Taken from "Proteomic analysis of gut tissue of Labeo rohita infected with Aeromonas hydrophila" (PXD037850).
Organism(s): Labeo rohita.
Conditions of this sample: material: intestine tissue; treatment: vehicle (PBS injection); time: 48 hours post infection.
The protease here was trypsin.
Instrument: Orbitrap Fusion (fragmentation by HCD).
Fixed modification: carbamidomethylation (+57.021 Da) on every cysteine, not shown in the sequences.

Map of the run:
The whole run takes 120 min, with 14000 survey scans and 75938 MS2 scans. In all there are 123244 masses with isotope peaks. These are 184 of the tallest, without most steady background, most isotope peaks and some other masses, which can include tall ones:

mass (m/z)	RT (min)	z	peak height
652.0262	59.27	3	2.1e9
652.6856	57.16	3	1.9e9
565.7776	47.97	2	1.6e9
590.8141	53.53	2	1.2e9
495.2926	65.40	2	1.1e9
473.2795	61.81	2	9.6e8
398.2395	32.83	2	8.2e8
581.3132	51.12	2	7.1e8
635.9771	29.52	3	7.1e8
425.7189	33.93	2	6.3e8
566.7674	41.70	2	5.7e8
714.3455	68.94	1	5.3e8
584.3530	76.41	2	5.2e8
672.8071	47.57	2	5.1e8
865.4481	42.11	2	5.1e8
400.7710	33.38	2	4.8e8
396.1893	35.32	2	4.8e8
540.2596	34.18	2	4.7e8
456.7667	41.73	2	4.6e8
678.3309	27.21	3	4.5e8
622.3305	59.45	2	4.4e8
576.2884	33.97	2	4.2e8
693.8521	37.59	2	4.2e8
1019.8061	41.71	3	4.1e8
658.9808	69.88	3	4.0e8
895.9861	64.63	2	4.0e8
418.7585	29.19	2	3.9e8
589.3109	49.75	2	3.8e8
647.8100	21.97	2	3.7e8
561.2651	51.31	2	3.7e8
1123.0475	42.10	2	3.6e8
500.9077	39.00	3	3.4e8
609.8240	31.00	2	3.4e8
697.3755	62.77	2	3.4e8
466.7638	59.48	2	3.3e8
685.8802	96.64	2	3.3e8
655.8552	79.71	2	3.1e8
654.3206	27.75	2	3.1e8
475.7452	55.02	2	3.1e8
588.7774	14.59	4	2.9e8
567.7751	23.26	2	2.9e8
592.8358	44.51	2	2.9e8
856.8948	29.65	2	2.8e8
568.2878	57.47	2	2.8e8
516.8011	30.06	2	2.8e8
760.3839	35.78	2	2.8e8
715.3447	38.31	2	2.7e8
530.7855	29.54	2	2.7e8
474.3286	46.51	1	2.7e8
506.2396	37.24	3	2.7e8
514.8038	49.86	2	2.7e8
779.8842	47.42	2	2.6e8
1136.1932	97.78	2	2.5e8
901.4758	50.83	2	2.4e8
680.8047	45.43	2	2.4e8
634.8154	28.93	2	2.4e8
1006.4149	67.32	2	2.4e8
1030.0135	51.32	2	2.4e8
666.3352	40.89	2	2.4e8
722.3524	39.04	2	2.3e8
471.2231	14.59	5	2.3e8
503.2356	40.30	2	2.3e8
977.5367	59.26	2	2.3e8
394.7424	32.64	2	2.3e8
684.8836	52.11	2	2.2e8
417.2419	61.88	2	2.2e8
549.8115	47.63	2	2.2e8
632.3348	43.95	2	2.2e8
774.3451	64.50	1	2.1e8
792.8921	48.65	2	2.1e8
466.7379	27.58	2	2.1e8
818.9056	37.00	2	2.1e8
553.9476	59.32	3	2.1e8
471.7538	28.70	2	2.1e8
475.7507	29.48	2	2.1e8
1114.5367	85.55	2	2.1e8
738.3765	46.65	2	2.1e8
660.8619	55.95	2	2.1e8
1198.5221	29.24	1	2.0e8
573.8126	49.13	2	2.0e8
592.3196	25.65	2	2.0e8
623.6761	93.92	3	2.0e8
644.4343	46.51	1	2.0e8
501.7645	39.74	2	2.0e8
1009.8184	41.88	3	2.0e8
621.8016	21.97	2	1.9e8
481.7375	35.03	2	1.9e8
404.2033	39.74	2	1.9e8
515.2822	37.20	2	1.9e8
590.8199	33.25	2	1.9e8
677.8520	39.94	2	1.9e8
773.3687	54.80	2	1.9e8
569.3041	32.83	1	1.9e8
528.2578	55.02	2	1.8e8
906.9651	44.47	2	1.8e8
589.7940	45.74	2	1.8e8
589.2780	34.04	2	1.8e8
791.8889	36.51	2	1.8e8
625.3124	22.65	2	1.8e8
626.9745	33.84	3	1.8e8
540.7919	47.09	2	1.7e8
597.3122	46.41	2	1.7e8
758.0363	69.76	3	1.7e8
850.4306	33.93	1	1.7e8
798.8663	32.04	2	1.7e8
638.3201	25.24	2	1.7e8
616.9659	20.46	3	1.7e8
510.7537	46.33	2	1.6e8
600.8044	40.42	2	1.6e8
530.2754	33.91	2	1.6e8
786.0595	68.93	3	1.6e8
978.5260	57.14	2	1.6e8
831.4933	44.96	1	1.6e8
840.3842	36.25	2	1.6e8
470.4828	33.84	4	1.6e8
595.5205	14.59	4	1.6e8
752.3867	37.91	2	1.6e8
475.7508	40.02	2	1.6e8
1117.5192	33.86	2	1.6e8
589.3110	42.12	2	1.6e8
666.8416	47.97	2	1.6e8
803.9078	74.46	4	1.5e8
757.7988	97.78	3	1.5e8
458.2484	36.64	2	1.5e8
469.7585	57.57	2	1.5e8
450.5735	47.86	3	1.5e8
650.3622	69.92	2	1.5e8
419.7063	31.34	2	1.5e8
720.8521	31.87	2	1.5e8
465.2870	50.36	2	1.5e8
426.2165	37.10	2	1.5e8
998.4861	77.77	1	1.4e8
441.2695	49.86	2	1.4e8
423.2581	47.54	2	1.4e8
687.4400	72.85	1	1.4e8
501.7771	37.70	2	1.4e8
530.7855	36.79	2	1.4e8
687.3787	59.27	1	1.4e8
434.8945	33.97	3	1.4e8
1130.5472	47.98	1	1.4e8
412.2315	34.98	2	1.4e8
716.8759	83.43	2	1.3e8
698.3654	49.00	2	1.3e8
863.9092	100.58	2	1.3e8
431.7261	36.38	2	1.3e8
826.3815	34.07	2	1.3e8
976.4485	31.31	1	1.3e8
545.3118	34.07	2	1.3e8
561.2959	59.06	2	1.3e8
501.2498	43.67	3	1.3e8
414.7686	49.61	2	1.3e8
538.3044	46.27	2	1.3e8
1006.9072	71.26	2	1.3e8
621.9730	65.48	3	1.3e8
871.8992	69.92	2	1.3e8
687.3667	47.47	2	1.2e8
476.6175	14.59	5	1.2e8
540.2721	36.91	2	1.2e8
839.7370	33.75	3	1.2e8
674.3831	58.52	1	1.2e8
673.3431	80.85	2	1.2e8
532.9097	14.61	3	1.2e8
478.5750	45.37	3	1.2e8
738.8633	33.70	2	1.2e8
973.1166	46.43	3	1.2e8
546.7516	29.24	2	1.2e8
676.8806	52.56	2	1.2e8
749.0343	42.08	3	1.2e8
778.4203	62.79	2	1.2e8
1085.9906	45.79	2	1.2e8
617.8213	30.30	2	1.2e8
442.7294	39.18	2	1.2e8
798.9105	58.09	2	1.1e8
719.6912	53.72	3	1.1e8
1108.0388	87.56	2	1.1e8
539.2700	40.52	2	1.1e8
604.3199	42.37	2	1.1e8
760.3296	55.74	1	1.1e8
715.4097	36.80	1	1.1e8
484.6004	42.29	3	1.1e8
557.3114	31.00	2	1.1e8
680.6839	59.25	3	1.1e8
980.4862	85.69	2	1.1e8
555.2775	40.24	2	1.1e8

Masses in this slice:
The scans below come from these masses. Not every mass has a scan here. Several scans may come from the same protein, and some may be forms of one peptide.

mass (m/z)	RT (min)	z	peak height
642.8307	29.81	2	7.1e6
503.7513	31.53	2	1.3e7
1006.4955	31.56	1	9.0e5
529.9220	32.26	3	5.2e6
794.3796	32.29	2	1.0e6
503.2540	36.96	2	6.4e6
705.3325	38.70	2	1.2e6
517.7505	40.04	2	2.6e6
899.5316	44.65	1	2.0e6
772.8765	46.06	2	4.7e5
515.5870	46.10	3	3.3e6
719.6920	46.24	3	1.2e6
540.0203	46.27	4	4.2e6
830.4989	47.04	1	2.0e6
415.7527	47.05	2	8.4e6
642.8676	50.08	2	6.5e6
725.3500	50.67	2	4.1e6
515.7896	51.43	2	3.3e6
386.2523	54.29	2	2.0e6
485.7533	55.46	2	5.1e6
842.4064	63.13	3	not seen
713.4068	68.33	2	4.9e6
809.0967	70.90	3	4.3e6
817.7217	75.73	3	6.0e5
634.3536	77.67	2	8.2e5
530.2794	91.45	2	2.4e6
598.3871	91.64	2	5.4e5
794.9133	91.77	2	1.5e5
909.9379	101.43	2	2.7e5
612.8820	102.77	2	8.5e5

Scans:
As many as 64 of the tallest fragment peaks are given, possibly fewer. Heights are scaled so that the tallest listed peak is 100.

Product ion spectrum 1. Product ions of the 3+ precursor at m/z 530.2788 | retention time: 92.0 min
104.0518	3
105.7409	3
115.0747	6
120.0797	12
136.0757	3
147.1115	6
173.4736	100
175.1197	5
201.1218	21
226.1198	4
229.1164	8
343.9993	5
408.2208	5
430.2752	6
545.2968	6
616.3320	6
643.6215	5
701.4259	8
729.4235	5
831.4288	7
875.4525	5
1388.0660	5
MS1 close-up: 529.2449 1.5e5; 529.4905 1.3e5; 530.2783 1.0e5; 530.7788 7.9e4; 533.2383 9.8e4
Fragment matches:
175.12 → y1 +R
430.28 → y4 +LAA
545.30 → y5 +D
616.33 → y6 +A
729.42 → y7 +L
229.12 → b2 +VE
201.12 → a2
104.05 → immonium M
Rank 1: VEQLMMQLADLAAR
Reliability: probable, 90%
Alternatives: nothing close

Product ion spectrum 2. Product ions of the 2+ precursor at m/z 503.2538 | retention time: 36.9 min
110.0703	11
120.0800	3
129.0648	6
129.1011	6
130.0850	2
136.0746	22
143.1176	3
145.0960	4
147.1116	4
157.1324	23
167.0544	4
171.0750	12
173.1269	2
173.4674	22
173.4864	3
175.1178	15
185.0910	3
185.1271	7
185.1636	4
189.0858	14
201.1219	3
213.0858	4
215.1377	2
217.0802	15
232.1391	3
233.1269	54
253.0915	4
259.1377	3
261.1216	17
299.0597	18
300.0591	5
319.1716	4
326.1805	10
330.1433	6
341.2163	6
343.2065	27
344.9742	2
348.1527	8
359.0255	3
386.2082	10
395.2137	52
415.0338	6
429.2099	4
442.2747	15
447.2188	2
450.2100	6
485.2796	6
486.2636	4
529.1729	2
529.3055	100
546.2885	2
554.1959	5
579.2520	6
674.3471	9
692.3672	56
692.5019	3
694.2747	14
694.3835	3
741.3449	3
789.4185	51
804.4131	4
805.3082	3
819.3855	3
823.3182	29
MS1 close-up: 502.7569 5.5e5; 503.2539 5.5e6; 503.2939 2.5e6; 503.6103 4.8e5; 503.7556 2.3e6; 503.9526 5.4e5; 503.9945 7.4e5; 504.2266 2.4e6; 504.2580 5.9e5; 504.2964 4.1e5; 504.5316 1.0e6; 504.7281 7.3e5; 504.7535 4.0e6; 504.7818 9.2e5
Fragment matches:
175.12 → y1 +R
343.21 → y3 +PA
442.27 → y4 +V
529.31 → y5 +S
692.37 → y6 +Y
789.42 → y7 +P
395.21 → y7++
217.08 → b2 +TD
326.18 → y3-NH3
386.21 → y7-H2O++
189.09 → a2
185.09 → internal-DP-CO
213.09 → internal-DP
233.13 → internal-PY-CO
261.12 → internal-PY
330.14 → internal-PYS-H2O
348.15 → internal-PYS
447.22 → internal-PYSV
136.07 → immonium Y
Rank 1: TDPYSVPAR
Reliability: secure, 99%
Alternatives: nothing close

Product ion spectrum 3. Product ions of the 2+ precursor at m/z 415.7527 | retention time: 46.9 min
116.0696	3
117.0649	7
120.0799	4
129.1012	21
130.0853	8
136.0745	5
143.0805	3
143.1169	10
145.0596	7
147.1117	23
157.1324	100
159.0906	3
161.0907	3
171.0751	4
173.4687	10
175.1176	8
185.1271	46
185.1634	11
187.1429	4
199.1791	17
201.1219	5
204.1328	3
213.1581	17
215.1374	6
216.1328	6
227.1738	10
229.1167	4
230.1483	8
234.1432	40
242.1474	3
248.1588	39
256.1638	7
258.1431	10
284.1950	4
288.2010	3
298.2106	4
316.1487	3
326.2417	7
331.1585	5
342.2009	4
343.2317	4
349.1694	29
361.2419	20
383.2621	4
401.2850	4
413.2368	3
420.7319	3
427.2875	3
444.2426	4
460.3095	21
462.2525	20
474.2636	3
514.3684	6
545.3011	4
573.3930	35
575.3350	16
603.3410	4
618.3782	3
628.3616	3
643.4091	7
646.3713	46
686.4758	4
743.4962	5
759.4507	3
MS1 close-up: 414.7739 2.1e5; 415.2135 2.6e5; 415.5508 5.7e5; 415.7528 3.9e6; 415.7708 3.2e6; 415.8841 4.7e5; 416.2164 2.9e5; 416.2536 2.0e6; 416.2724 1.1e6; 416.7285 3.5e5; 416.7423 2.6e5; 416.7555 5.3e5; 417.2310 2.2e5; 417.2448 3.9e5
Fragment matches:
147.11 → y1 +K
234.14 → y2 +S
349.17 → y3 +D
462.25 → y4 +I
575.34 → y5 +L
646.37 → y6 +A
759.45 → y7 +L
185.13 → b2 +AL
256.16 → b3 +A
129.10 → y1-H2O
130.09 → y1-NH3
216.13 → y2-H2O
331.16 → y3-H2O
444.24 → y4-H2O
628.36 → y6-H2O
157.13 → a2
199.18 → internal-LI-CO
201.12 → internal-ID-CO
227.17 → internal-LI
229.12 → internal-ID
298.21 → internal-LAL
316.15 → internal-IDS
342.20 → internal-LID
413.24 → internal-ALID
Rank 1: ALALIDSK
Reliability: secure, 99%
Alternatives: nothing close
Likely interfering peptide: SGIIVITK (2+), giving b2 145.06, y2 248.16, b3 258.14, y3 361.24, y4 460.31, y5 573.39, y6 686.48, y7 743.50

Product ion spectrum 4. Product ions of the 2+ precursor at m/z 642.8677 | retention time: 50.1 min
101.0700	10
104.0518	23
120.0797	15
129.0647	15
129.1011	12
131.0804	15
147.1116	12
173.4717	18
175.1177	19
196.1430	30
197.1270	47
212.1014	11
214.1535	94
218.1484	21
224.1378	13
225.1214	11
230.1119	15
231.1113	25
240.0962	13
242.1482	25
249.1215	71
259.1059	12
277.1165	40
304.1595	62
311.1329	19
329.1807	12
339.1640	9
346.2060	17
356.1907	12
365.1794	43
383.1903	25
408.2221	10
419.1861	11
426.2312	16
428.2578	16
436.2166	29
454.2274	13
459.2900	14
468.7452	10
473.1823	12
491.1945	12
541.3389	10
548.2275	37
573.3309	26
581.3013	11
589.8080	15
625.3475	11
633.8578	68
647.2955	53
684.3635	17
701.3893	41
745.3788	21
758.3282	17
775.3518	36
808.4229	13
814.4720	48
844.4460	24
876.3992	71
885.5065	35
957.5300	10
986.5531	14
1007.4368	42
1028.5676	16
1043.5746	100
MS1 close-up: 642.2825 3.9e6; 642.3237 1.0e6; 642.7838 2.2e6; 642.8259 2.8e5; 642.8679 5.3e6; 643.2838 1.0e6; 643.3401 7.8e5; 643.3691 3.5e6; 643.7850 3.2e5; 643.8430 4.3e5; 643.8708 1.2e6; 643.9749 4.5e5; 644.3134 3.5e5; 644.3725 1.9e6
Fragment matches:
147.11 → y1 +K
218.15 → y2 +A
346.21 → y3 +Q
459.29 → y4 +L
573.33 → y5 +N
701.39 → y6 +Q
814.47 → y7 +L
885.51 → y8 +A
986.55 → y9 +T
1043.57 → y10 +G
242.15 → b2 +QI
129.10 → y1-H2O
329.18 → y3-NH3
684.36 → y6-NH3
224.14 → b2-H2O
225.12 → b2-NH3
383.19 → b4-NH3
454.23 → b5-NH3
808.42 → b8-H2O
101.07 → a1
214.15 → a2
633.86 → prec-H2O++
212.10 → internal-GTA-H2O
230.11 → internal-GTA
356.19 → internal-LQN
Rank 1: QIGTALQNLQAK
Reliability: secure, 99%
Alternatives: nothing close

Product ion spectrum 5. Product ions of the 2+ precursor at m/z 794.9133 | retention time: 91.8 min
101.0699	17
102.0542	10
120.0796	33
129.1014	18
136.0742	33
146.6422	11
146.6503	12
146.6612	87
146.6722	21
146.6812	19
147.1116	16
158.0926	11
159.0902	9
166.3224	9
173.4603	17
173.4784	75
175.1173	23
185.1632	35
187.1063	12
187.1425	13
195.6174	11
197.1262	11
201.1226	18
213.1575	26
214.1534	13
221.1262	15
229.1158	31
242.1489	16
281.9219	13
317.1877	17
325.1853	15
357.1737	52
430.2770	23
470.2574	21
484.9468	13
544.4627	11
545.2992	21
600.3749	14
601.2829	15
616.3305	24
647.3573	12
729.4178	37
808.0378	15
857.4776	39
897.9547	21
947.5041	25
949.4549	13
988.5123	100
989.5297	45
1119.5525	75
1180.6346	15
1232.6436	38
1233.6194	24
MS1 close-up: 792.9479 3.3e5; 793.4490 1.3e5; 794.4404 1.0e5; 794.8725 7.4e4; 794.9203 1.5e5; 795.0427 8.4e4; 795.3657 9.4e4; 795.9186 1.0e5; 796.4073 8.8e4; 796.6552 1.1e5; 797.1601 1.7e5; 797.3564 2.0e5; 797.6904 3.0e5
Same neutral mass as scan 1, in a different charge state and at about the same time. Recurring here: that scan's b2, y1, y4, y5, y6 and y7.
Fragment matches:
175.12 → y1 +R
317.19 → y3 +AA
430.28 → y4 +L
545.30 → y5 +D
616.33 → y6 +A
729.42 → y7 +L
857.48 → y8 +Q
988.51 → y9 +M
1119.55 → y10 +M
1232.64 → y11 +L
229.12 → b2 +VE
357.17 → b3 +Q
470.26 → b4 +L
158.09 → y1-NH3
201.12 → a2
214.15 → internal-QL-CO
242.15 → internal-QL
101.07 → immonium Q
102.05 → immonium E
Rank 1: VEQLMMQLADLAAR
Reliability: secure, 99%
Alternatives: nothing close

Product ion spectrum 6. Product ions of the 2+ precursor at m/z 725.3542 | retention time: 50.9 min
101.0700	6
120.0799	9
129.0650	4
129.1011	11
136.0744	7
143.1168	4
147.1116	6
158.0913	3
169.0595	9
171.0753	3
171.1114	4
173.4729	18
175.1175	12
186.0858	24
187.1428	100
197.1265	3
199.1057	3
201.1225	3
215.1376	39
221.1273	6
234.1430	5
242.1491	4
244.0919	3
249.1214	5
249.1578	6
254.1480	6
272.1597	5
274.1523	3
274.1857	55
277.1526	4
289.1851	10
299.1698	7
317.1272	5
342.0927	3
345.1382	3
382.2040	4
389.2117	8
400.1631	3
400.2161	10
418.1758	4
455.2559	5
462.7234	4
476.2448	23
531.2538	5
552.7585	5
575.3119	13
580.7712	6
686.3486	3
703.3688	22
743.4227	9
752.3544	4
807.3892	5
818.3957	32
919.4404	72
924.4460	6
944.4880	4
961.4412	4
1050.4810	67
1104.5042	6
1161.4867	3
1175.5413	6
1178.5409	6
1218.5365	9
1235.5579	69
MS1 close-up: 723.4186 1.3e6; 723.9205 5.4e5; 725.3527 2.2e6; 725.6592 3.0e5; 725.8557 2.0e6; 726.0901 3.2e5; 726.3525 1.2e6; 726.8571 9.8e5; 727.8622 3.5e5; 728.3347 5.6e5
Fragment matches:
175.12 → y1 +R
274.19 → y2 +V
389.21 → y3 +D
476.24 → y4 +S
575.31 → y5 +V
703.37 → y6 +Q
818.40 → y7 +D
919.44 → y8 +T
1050.48 → y9 +M
1178.54 → y10 +Q
1235.56 → y11 +G
215.14 → b2 +TL
272.16 → b3 +G
400.22 → b4 +Q
531.25 → b5 +M
158.09 → y1-NH3
686.35 → y6-NH3
580.77 → y10-H2O++
1218.54 → y11-NH3
197.13 → b2-H2O
254.15 → b3-H2O
382.20 → b4-H2O
187.14 → a2
143.12 → internal-LG-CO
171.11 → internal-LG
186.09 → internal-GQ
244.09 → internal-DQ
299.17 → internal-LGQ
317.13 → internal-GQM
345.14 → internal-TDQ
418.18 → internal-GQMT
101.07 → immonium Q
Rank 1: TLGQMTDQVSDVR
Reliability: secure, 99%
Alternatives: nothing close

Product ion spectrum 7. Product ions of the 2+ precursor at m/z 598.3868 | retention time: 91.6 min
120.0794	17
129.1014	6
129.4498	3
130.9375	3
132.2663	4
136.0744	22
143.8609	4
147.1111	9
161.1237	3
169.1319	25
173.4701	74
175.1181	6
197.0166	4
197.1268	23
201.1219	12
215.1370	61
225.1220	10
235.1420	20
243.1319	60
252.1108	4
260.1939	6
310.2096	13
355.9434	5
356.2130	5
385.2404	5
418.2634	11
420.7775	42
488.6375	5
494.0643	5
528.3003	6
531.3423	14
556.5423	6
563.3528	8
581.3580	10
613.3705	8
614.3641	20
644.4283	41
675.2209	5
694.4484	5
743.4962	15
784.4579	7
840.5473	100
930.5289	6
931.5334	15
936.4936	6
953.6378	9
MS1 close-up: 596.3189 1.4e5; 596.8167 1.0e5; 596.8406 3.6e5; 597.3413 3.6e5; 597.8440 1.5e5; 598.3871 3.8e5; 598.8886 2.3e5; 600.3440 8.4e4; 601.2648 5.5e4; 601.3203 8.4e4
Fragment matches:
147.11 → y1 +K
260.19 → y2 +I
418.26 → y4 +SA
531.34 → y5 +I
644.43 → y6 +L
743.50 → y7 +V
840.55 → y8 +P
420.78 → y8++
953.64 → y9 +L
243.13 → b2 +EL
356.21 → b3 +L
129.10 → y1-H2O
225.12 → b2-H2O
215.14 → a2
169.13 → internal-PV-CO
197.13 → internal-PV
201.12 → internal-IS
310.21 → internal-LPV
385.24 → internal-LISA
581.36 → internal-PVLISA
Rank 1: ELLPVLISAIK
Reliability: secure, 99%
Alternatives: nothing close

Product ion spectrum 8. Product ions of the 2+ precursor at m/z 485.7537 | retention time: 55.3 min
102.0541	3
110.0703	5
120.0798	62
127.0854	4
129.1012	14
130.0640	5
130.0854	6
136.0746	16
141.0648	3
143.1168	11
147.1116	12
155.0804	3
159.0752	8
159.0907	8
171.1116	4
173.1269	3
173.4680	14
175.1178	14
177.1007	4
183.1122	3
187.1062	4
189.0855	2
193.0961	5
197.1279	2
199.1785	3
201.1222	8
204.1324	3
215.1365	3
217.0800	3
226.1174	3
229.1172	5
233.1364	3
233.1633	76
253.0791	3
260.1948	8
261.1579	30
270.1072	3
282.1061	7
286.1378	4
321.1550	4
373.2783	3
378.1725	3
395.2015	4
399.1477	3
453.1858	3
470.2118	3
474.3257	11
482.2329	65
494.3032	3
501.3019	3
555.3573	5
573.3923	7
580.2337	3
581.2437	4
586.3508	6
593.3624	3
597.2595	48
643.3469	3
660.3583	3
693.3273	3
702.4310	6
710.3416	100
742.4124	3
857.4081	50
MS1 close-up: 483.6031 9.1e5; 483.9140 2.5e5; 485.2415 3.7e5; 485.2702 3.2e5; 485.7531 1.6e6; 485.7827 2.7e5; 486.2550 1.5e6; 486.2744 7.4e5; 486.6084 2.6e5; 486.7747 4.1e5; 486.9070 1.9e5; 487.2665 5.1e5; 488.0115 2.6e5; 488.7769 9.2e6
Fragment matches:
175.12 → y1 +R
395.20 → y3 +GY
482.23 → y4 +S
597.26 → y5 +D
710.34 → y6 +L
857.41 → y7 +F
261.16 → b2 +IF
321.16 → y2-NH3
378.17 → y3-NH3
580.23 → y5-NH3
233.16 → a2
201.12 → internal-LD-CO
229.12 → internal-LD
120.08 → immonium F
136.07 → immonium Y
Rank 1: IFLDSGYR
Reliability: secure, 99%
Alternatives: nothing close

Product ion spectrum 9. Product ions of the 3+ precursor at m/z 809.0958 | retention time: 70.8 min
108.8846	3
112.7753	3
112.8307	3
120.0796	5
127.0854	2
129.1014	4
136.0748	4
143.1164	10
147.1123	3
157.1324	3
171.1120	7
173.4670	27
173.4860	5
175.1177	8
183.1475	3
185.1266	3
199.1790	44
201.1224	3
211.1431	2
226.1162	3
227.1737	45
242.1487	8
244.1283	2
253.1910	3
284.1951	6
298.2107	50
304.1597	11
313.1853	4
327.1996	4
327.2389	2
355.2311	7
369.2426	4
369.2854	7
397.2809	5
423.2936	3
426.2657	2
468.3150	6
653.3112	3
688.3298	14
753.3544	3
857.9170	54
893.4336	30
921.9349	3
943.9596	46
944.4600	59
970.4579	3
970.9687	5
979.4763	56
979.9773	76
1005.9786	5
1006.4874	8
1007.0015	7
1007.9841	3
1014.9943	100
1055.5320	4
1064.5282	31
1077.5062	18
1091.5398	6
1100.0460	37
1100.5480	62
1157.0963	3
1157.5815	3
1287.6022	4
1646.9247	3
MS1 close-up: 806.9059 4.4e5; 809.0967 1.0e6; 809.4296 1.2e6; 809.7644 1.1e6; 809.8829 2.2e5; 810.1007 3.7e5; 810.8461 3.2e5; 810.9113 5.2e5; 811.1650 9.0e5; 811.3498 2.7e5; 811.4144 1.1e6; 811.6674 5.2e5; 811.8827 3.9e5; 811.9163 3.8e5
Fragment matches:
175.12 → y1 +R
304.16 → y2 +E
688.33 → y11++
857.92 → y14++ +PLE
893.43 → y15++ +A
943.96 → y16++ +T
979.48 → y17++ +A
1014.99 → y18++ +A
1064.53 → y19++ +V
1100.05 → y20++ +A
227.17 → b2 +LL
298.21 → b3 +A
397.28 → b4 +V
468.32 → b5 +A
970.97 → y17-NH3++
1006.49 → y18-NH3++
1055.53 → y19-H2O++
1091.54 → y20-NH3++
199.18 → a2
369.29 → a4
143.12 → internal-AV-CO
157.13 → internal-LA-CO
171.11 → internal-AV
183.15 → internal-PL-CO
185.13 → internal-LA
211.14 → internal-PL
226.12 → internal-AAT-H2O
242.15 → internal-AVA
244.13 → internal-AAT
284.20 → internal-LAV
313.19 → internal-AVAA
355.23 → internal-LAVA
120.08 → immonium F
944.46 → y16++ isotope
979.98 → y17++ isotope
1100.55 → y20++ isotope
Rank 1: LLAVAATAPLEAPNREEVFEER
Reliability: probable, 90%
Alternatives: nothing close

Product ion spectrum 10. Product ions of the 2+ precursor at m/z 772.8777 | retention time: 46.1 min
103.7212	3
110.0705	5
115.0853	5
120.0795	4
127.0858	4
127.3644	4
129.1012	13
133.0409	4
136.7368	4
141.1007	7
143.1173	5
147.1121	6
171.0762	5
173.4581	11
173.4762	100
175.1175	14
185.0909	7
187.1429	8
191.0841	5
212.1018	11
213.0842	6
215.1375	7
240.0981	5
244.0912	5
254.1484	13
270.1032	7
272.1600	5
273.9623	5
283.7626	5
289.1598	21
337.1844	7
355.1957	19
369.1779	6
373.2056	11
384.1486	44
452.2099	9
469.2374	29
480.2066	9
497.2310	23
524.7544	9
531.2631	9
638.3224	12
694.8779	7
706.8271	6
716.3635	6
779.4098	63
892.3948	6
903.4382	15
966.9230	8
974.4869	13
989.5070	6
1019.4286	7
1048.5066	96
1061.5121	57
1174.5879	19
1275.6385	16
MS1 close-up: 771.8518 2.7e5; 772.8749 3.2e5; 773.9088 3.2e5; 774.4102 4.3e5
Fragment matches:
175.12 → y1 +R
779.41 → y7
1048.51 → y10 +PGD
524.75 → y10++
213.08 → b2 +DP
384.15 → b4 +NG
497.23 → b5 +L
480.21 → b5-NH3
185.09 → a2
469.24 → a5
110.07 → immonium H
Rank 1: DPNGLPGDPGEHALR
Reliability: probable, 85%
Alternatives: nothing close

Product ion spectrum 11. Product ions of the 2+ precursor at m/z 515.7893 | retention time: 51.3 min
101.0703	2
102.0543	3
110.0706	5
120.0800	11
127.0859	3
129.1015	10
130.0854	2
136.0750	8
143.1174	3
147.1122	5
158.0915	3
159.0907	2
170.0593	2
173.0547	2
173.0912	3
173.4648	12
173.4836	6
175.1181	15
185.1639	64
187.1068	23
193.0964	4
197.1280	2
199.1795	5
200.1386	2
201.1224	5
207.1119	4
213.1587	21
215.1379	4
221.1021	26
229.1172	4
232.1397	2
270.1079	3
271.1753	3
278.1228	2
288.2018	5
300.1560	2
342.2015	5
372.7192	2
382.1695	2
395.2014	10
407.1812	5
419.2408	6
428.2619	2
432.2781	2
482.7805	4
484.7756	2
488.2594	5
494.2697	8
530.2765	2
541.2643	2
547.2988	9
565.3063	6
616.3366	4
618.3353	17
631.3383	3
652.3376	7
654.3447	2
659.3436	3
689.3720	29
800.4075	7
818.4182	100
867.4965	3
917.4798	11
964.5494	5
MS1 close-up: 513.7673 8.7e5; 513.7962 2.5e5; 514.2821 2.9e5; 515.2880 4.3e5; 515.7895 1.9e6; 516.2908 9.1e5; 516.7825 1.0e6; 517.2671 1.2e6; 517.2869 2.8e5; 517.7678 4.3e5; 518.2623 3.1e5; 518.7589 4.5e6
Fragment matches:
175.12 → y1 +R
288.20 → y2 +L
419.24 → y3 +M
547.30 → y4 +Q
618.34 → y5 +A
689.37 → y6 +A
818.42 → y7 +E
917.48 → y8 +V
213.16 → b2 +LV
342.20 → b3 +E
158.09 → y1-NH3
271.18 → y2-NH3
530.28 → y4-NH3
800.41 → y7-H2O
185.16 → a2
201.12 → internal-VE-CO
229.12 → internal-VE
300.16 → internal-VEA
101.07 → immonium Q
102.05 → immonium E
Rank 1: LVEAAQMLR
Reliability: secure, 99%
Alternatives: nothing close

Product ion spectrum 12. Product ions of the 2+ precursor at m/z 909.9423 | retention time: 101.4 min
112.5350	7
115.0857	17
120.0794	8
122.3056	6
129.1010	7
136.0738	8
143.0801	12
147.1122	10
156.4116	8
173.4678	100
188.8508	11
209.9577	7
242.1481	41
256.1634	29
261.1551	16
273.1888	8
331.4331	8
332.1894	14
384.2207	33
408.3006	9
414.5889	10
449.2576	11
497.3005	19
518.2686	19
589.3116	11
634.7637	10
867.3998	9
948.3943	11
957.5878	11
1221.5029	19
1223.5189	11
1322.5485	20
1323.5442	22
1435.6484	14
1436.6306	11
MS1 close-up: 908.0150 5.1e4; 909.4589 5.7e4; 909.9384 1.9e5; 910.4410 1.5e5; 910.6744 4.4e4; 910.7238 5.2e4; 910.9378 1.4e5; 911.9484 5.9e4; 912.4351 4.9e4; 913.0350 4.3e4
Fragment matches:
147.11 → y1 +K
261.16 → y2 +N
332.19 → y3 +A
518.27 → y4 +W
589.31 → y5 +A
948.39 → y8 +DED
1221.50 → y10 +SW
1322.55 → y11 +T
1435.65 → y12 +L
143.08 → b1 +[Carbamyl]-V
256.16 → b2 +L
384.22 → b3 +Q
497.30 → b4 +L
129.10 → y1-H2O
115.09 → a1
242.15 → internal-LQ
1323.54 → y11 isotope
Rank 1: [Carbamyl]-VLQLTSWDEDAWANK
Reliability: probable, 85%
Alternatives: nothing close

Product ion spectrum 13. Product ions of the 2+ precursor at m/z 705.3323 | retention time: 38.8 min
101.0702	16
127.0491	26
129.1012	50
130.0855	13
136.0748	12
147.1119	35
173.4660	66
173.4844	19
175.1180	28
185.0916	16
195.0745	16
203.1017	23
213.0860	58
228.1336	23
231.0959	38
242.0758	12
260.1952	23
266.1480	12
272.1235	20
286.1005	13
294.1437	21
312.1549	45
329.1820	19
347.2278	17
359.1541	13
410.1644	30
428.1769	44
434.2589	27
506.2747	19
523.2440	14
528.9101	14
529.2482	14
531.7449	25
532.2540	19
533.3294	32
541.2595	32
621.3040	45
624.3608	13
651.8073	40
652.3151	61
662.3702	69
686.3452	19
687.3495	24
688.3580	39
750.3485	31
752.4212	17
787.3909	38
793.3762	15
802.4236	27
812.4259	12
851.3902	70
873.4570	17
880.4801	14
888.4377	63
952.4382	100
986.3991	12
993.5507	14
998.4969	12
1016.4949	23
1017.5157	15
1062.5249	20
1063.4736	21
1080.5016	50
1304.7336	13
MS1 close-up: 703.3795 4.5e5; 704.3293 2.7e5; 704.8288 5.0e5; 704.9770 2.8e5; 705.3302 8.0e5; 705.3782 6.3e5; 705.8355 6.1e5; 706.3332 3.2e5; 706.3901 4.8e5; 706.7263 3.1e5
Fragment matches:
175.12 → y1 +R
506.27 → y4 +AIM[Oxidation]
621.30 → y5 +D
750.35 → y6 +E
851.39 → y7 +T
952.44 → y8 +T
1080.50 → y9 +Q
231.10 → b2 +ET
686.35 → y6-CH4SO
787.39 → y7-CH4SO
888.44 → y8-CH4SO
1016.49 → y9-CH4SO
1063.47 → y9-NH3
531.74 → y9-H2O++
213.09 → b2-H2O
312.15 → b3-H2O
541.26 → b5-H2O
203.10 → a2
329.18 → internal-TVQ
101.07 → immonium Q
Rank 1: ETVQTTEDAIM[Oxidation]R
Reliability: secure, 99%
Alternatives: nothing close

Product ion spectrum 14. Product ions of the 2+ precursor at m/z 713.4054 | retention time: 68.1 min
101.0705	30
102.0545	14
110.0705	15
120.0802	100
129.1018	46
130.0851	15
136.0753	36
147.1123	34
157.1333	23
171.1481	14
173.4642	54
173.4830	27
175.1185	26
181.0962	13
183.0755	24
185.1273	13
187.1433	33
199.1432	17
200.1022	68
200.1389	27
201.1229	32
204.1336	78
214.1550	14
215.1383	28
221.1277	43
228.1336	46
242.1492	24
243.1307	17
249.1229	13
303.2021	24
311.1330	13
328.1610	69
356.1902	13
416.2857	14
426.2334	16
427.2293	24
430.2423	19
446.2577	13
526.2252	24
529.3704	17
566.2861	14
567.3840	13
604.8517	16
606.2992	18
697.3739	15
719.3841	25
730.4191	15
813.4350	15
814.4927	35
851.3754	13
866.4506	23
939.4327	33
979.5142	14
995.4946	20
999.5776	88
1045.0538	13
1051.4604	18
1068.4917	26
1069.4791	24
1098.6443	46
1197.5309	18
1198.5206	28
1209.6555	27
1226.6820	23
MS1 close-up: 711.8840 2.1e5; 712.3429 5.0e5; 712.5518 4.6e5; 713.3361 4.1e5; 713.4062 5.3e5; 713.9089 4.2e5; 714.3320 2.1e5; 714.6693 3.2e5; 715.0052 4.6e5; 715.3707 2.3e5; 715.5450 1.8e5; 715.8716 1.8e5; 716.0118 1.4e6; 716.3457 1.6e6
Fragment matches:
147.11 → y1 +K
204.13 → y2 +G
303.20 → y3 +V
416.29 → y4 +L
529.37 → y5 +I
814.49 → y8 +GLD
999.58 → y10 +GQ
1098.64 → y11 +V
200.10 → b2 +AQ
328.16 → b3 +Q
427.23 → b4 +V
129.10 → y1-H2O
130.09 → y1-NH3
604.85 → y12-H2O++
183.08 → b2-NH3
311.13 → b3-NH3
356.19 → internal-QQV
101.07 → immonium Q
Rank 1: AQQVGQGLDILVGK
Reliability: secure, 99%
Alternatives: nothing close

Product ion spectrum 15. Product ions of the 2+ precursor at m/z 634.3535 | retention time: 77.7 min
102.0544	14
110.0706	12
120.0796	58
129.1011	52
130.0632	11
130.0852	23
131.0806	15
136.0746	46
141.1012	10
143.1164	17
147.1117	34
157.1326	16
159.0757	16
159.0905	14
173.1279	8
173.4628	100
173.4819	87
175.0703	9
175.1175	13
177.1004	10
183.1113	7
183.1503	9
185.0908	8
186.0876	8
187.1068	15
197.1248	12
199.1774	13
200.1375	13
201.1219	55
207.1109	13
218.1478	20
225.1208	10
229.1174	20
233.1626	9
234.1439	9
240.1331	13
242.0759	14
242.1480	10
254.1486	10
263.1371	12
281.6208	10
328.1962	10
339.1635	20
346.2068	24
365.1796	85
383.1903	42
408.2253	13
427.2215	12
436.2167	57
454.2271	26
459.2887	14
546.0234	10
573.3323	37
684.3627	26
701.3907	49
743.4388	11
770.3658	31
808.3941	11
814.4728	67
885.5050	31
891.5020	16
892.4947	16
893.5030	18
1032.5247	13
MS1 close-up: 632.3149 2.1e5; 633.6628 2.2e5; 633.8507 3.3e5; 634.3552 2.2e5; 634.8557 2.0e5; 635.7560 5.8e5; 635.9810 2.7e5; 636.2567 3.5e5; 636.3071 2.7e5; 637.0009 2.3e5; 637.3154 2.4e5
Relative to scan 4, this peptide measures about 17.03 Da lighter. Shared peaks include that scan's y1, y2, y3, y4, y5, y6, y7 and y8. Moved by the same mass: that scan's b2 to 225.12.
Fragment matches:
147.11 → y1 +K
218.15 → y2 +A
346.21 → y3 +Q
459.29 → y4 +L
573.33 → y5 +N
701.39 → y6 +Q
814.47 → y7 +L
885.51 → y8 +A
225.12 → b2 +[Gln->pyro-Glu]-QI
383.19 → b4 +GT
454.23 → b5 +A
129.10 → y1-H2O
130.09 → y1-NH3
200.14 → y2-H2O
201.12 → y2-NH3
328.20 → y3-H2O
684.36 → y6-NH3
207.11 → b2-H2O
365.18 → b4-H2O
436.22 → b5-H2O
197.12 → a2
254.15 → a3
131.08 → internal-GT-CO
159.08 → internal-GT
242.15 → internal-LQ
Rank 1: [Gln->pyro-Glu]-QIGTALQNLQAK
Reliability: secure, 99%
Alternatives: nothing close

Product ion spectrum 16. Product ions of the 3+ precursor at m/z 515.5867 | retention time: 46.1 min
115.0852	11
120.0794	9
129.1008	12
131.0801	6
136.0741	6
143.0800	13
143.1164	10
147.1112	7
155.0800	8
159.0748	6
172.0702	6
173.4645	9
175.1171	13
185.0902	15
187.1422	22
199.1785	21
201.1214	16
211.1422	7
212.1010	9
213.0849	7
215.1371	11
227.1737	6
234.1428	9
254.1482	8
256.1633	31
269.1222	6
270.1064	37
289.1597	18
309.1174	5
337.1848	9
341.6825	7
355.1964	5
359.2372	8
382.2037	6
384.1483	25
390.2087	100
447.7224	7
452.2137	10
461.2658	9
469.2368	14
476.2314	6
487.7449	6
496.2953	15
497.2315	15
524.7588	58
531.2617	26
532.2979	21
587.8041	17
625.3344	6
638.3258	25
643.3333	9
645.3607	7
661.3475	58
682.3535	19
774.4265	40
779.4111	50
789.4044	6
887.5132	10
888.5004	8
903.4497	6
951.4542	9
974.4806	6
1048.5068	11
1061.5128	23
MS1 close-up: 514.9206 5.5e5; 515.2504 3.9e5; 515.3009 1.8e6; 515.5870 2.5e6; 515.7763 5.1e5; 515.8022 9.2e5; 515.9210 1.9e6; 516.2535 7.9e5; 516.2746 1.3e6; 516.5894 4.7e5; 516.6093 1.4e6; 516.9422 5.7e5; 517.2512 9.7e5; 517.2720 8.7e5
Same neutral mass as scan 10, in a different charge state and at about the same time. Recurring here: that scan's b2, b4, b5, y1, y7, y10 and y10++.
Fragment matches:
175.12 → y1 +R
359.24 → y3 +AL
496.30 → y4 +H
625.33 → y5 +E
682.35 → y6 +G
341.68 → y6++
779.41 → y7 +P
390.21 → y7++
447.72 → y8++ +D
951.45 → y9 +G
476.23 → y9++
1048.51 → y10 +P
524.76 → y10++
213.08 → b2 +DP
384.15 → b4 +NG
497.23 → b5 +L
309.12 → b3-H2O
185.09 → a2
469.24 → a5
269.12 → internal-PNG
270.11 → internal-PGD
382.20 → internal-PNGL
Rank 1: DPNGLPGDPGEHALR
Reliability: secure, 99%
Alternatives: nothing close

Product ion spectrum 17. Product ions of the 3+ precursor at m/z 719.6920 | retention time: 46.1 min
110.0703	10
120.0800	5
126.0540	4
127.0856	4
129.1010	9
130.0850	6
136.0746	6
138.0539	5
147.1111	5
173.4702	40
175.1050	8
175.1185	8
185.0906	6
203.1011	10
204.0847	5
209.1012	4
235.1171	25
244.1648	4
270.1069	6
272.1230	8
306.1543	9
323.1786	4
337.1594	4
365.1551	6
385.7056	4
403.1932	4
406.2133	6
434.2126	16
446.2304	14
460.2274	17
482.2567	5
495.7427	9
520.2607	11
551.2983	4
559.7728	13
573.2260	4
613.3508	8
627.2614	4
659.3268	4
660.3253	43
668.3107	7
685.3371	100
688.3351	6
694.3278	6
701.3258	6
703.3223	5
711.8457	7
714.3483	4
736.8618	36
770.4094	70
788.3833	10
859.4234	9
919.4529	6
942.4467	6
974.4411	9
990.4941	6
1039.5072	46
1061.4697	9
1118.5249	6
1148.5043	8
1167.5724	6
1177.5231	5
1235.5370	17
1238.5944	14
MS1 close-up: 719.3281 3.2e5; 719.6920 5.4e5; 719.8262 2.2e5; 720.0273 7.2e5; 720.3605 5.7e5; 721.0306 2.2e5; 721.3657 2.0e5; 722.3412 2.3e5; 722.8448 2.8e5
Fragment matches:
175.12 → y1 +R
770.41 → y7
385.71 → y7++
942.45 → y9 +GD
1039.51 → y10 +P
520.26 → y10++
1167.57 → y11 +Q
1238.59 → y12 +A
688.34 → y13++ +H
736.86 → y14++ +P
685.34 → b5
919.45 → b7 +PH
460.23 → b7++
990.49 → b8 +A
495.74 → b8++
1118.52 → b9 +Q
559.77 → b9++
694.33 → b12++ +PGD
434.21 → y8-H2O++
668.31 → b5-NH3
209.10 → internal-HA
235.12 → internal-PH
270.11 → internal-PGD
306.15 → internal-PHA
337.16 → internal-HAQ
110.07 → immonium H
Rank 1: NWLRDPHAQPGDPGEQAIR
Reliability: probable, 90%
Alternatives: nothing close

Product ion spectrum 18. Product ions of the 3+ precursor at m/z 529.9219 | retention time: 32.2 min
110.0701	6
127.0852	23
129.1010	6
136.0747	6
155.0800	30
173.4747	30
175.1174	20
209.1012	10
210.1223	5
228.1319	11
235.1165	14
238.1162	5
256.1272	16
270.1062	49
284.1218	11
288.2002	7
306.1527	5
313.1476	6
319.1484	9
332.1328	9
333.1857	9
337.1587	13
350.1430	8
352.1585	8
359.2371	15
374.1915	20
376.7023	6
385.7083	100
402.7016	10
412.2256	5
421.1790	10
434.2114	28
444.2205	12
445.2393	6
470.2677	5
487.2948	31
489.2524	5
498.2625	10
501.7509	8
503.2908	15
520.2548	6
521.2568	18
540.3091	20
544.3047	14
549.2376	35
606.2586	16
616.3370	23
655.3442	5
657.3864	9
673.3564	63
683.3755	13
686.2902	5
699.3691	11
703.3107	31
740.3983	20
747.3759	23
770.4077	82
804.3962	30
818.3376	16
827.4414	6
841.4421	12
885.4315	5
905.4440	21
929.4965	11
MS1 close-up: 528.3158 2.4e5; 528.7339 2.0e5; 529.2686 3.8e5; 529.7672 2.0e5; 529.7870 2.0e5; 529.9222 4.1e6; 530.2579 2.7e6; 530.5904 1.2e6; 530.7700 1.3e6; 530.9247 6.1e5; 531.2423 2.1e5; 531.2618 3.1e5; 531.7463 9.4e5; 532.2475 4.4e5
Against scan 17, the neutral mass is about 569.31 Da lighter. Recurring here: that scan's y1, y7, y7++ and y10++. Shifted by that mass: scan 17's b7 to 350.14 (b3 here), b8 to 421.18 (b4 here).
Fragment matches:
175.12 → y1 +R
288.20 → y2 +I
359.24 → y3 +A
487.29 → y4 +Q
616.34 → y5 +E
673.36 → y6 +G
770.41 → y7 +P
385.71 → y7++
885.43 → y8 +D
520.25 → y10++ +PG
350.14 → b3 +DPH
421.18 → b4 +A
549.24 → b5 +Q
703.31 → b7 +PG
352.16 → b7++
818.34 → b8 +D
470.27 → y4-NH3
655.34 → y6-H2O
376.70 → y7-H2O++
434.21 → y8-H2O++
332.13 → b3-H2O
686.29 → b7-NH3
127.09 → internal-PG-CO
155.08 → internal-PG
209.10 → internal-HA
235.12 → internal-PH
270.11 → internal-PGD
284.12 → internal-PGE
306.15 → internal-PHA
337.16 → internal-HAQ
110.07 → immonium H
Rank 1: DPHAQPGDPGEQAIR
Reliability: secure, 99%
Alternatives: nothing close

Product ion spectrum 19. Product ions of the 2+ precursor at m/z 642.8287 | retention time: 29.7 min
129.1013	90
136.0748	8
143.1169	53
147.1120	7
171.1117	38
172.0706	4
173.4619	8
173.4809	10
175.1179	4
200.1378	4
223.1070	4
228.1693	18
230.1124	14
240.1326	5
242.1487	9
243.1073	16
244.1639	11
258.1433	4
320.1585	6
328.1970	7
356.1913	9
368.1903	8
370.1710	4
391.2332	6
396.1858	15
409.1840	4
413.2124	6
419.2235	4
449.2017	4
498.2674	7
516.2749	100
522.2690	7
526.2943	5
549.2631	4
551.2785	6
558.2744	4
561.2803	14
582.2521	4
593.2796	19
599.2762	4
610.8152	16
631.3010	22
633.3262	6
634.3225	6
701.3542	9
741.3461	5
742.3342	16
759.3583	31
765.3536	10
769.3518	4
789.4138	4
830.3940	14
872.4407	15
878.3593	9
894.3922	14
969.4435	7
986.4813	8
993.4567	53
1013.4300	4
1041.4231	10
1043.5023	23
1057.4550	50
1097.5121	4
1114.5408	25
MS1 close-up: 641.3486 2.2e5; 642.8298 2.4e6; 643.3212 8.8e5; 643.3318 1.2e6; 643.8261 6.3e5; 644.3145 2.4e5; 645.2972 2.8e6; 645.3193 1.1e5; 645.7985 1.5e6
Fragment matches:
147.11 → y1 +K
419.22 → y4 +GSQ
516.27 → y5 +P
631.30 → y6 +D
759.36 → y7 +Q
872.44 → y8 +I
986.48 → y9 +N
1043.50 → y10 +G
1114.54 → y11 +A
171.11 → b2 +AV
242.15 → b3 +A
413.21 → b5 +GN
526.29 → b6 +I
129.10 → y1-H2O
258.14 → y2-NH3
498.27 → y5-H2O
741.35 → y7-H2O
742.33 → y7-NH3
1097.51 → y11-NH3
549.26 → y11-NH3++
396.19 → b5-NH3
993.46 → b11-NH3
143.12 → a2
172.07 → internal-GN
243.11 → internal-AGN
356.19 → internal-NIQ
370.17 → internal-PGSQ
Rank 1: AVAGNIQDPGSQK
Reliability: secure, 99%
Alternatives: nothing close

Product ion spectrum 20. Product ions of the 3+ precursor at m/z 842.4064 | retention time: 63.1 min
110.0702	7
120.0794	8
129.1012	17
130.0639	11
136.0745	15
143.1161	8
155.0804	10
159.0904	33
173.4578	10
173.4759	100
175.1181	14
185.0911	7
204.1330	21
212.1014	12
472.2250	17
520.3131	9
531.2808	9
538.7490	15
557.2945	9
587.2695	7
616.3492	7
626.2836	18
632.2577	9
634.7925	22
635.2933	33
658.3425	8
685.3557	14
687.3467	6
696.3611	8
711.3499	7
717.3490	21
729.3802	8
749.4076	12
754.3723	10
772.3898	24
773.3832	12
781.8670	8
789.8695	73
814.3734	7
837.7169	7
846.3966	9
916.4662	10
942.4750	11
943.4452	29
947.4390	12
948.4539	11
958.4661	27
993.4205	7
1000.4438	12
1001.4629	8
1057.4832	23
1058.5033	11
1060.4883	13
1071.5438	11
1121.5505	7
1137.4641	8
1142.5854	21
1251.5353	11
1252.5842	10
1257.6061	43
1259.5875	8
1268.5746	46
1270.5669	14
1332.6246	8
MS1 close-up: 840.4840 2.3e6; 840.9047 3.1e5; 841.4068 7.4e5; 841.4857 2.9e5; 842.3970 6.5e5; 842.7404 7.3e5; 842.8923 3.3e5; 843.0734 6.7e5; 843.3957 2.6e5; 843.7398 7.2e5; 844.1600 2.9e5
Fragment matches:
175.12 → y1 +R
531.28 → y4 +ENI
717.35 → y6 +GE
846.40 → y7 +E
943.45 → y8 +P
472.23 → y8++
1057.48 → y10 +GG
1268.57 → y12 +PN
634.79 → y12++
557.29 → b5
685.36 → b6 +Q
772.39 → b7 +S
958.47 → b8 +W
1071.54 → b9 +L
1142.59 → b10 +A
1257.61 → b11 +D
1251.54 → y12-NH3
626.28 → y12-NH3++
754.37 → b7-H2O
155.08 → internal-GP
212.10 → internal-PN
159.09 → immonium W
635.29 → y12++ isotope
Rank 1: RIDTAQSWLADPNGGPEGEENIR
Reliability: secure, 99%
Alternatives: nothing close

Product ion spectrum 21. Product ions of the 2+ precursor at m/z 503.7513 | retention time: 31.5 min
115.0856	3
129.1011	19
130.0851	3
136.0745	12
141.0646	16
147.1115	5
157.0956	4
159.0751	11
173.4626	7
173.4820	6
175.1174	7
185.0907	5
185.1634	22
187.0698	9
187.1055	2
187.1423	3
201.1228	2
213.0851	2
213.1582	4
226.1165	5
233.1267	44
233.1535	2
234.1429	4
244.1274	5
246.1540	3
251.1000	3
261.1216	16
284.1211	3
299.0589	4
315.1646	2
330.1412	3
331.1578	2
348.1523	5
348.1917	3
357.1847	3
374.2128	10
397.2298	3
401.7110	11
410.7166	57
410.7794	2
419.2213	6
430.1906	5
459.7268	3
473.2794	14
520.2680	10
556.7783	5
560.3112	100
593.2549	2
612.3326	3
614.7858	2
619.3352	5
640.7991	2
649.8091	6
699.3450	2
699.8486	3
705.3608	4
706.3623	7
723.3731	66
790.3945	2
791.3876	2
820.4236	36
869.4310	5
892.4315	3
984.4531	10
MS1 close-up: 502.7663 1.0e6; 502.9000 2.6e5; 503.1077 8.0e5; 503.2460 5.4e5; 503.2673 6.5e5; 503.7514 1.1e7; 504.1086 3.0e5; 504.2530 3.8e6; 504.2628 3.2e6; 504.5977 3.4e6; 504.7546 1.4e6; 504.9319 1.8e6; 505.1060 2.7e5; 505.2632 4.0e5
Fragment matches:
175.12 → y1 +R
246.15 → y2 +A
374.21 → y3 +Q
473.28 → y4 +V
560.31 → y5 +S
723.37 → y6 +Y
820.42 → y7 +P
410.72 → y7++
187.07 → b2 +AD
284.12 → b3 +P
357.18 → y3-NH3
705.36 → y6-H2O
401.71 → y7-H2O++
159.08 → a2
185.09 → internal-DP-CO
187.11 → internal-SV
213.09 → internal-DP
233.13 → internal-PY-CO
251.10 → internal-YS
261.12 → internal-PY
315.16 → internal-SVQ
330.14 → internal-PYS-H2O
348.15 → internal-PYS
136.07 → immonium Y
Rank 1: ADPYSVQAR
Reliability: secure, 99%
Alternatives: nothing close

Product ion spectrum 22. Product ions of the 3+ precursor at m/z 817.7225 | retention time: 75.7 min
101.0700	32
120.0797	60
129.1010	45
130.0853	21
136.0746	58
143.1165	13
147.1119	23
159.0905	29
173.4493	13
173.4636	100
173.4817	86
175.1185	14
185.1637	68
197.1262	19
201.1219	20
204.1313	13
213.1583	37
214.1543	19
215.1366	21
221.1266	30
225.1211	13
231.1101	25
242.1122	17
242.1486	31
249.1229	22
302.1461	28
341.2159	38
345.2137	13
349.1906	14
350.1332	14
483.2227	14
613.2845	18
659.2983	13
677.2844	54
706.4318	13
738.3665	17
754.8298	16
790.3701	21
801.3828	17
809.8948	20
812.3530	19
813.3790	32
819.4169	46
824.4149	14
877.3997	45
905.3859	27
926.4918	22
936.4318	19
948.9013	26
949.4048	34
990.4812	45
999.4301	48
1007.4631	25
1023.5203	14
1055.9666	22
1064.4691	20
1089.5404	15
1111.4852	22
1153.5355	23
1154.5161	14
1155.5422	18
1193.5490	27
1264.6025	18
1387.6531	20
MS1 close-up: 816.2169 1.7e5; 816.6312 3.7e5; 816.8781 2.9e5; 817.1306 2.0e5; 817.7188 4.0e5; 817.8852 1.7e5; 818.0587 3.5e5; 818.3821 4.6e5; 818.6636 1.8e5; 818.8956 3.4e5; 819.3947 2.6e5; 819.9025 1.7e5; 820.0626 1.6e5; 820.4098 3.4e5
Fragment matches:
147.11 → y1 +K
349.19 → y3 +AM
936.43 → y8
1007.46 → y9 +A
1193.55 → y10 +W
1264.60 → y11 +A
754.83 → y13++ +ED
812.35 → y14++ +D
905.39 → y15++ +W
948.90 → y16++ +S
999.43 → y17++ +T
1055.97 → y18++ +L
213.16 → b2 +VL
341.22 → b3 +Q
129.10 → y1-H2O
130.09 → y1-NH3
231.11 → y4-NH3++
677.28 → y6-NH3
1111.49 → y19-NH3++
185.16 → a2
101.07 → immonium Q
159.09 → immonium W
949.40 → y16++ isotope
Rank 1: VLQLTSWDEDAWANKDTEAMK
Reliability: secure, 99%
Alternatives: nothing close

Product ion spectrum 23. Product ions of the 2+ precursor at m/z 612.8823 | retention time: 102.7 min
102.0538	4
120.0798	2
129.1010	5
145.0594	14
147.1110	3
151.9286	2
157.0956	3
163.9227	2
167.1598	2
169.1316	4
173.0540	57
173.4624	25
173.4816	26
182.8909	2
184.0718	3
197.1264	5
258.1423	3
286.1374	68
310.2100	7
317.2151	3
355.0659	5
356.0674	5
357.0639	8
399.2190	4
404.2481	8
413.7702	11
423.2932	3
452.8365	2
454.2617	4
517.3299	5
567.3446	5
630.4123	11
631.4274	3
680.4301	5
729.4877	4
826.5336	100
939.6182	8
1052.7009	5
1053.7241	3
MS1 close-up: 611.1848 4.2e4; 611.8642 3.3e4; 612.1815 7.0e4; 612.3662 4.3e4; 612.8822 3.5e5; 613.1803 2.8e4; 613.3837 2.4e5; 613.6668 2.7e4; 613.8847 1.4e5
Fragment matches:
147.11 → y1 +K
317.22 → y3 +GI
404.25 → y4 +S
517.33 → y5 +I
630.41 → y6 +L
729.49 → y7 +V
826.53 → y8 +P
413.77 → y8++
939.62 → y9 +L
1052.70 → y10 +L
173.05 → b1 +[Carbamyl]-E
286.14 → b2 +L
399.22 → b3 +L
129.10 → y1-H2O
145.06 → a1
258.14 → a2
169.13 → internal-PV-CO
197.13 → internal-PV
310.21 → internal-LPV
423.29 → internal-LLPV
567.34 → internal-PVLISG
102.05 → immonium E
Rank 1: [Carbamyl]-ELLPVLISGIK
Reliability: probable, 90%
Alternatives: nothing close

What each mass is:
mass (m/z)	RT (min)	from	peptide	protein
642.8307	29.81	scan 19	AVAGNIQDPGSQK	a variant or close relative of Vinculin (A0A498LMD3)
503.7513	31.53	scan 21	ADPYSVQAR	Vinculin (A0A498LMD3)
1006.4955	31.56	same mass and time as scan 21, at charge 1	ADPYSVQAR	Vinculin (A0A498LMD3)
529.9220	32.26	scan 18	DPHAQPGDPGEQAIR	Vinculin (A0A498LMD3)
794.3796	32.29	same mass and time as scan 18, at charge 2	DPHAQPGDPGEQAIR	Vinculin (A0A498LMD3)
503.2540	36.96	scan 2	TDPYSVPAR	a variant or close relative of Vinculin (A0A498LMD3)
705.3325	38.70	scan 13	ETVQTTEDAIM[Oxidation]R	Vinculin (A0A498LMD3)
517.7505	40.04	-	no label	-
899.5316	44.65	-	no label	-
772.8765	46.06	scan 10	DPNGLPGDPGEHALR	a variant or close relative of Vinculin (A0A498LMD3)
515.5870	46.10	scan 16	DPNGLPGDPGEHALR	a variant or close relative of Vinculin (A0A498LMD3)
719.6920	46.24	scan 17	NWLRDPHAQPGDPGEQAIR	Vinculin (A0A498LMD3)
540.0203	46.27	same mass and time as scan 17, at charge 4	NWLRDPHAQPGDPGEQAIR	Vinculin (A0A498LMD3)
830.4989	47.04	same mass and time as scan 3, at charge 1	ALALIDSK	Vinculin (A0A498LMD3)
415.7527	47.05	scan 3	ALALIDSK	Vinculin (A0A498LMD3)
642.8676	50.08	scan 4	QIGTALQNLQAK	a variant or close relative of Vinculin (A0A498LMD3)
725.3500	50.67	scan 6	TLGQMTDQVSDVR	a variant or close relative of Vinculin (A0A498LMD3)
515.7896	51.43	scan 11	LVEAAQMLR	a variant or close relative of Vinculin (A0A498LMD3)
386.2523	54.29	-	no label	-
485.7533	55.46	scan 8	IFLDSGYR	a variant or close relative of Vinculin (A0A498LMD3)
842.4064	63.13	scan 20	RIDTAQSWLADPNGGPEGEENIR	a variant or close relative of Vinculin (A0A498LMD3)
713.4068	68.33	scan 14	AQQVGQGLDILVGK	a variant or close relative of Vinculin (A0A498LMD3)
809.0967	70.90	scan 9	LLAVAATAPLEAPNREEVFEER	a variant or close relative of Vinculin (A0A498LMD3)
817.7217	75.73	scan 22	VLQLTSWDEDAWANKDTEAMK	Vinculin (A0A498LMD3)
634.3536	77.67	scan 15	[Gln->pyro-Glu]-QIGTALQNLQAK	a variant or close relative of Vinculin (A0A498LMD3)
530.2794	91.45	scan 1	VEQLMMQLADLAAR	a variant or close relative of Vinculin (A0A498LMD3)
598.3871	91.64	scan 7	ELLPVLISAIK	a variant or close relative of Vinculin (A0A498LMD3)
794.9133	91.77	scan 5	VEQLMMQLADLAAR	a variant or close relative of Vinculin (A0A498LMD3)
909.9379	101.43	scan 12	[Carbamyl]-VLQLTSWDEDAWANK	Vinculin (A0A498LMD3)
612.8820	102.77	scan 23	[Carbamyl]-ELLPVLISGIK	Vinculin (A0A498LMD3)

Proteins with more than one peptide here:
- Scans 1, 2, 3, 4, 5, 6, 7, 8, 9, 10, 11, 12, 13, 14, 15, 16, 17, 18, 19, 20, 21, 22 and 23: 20 peptides of Vinculin (ROHU_031525, A0A498LMD3) or of its close relatives.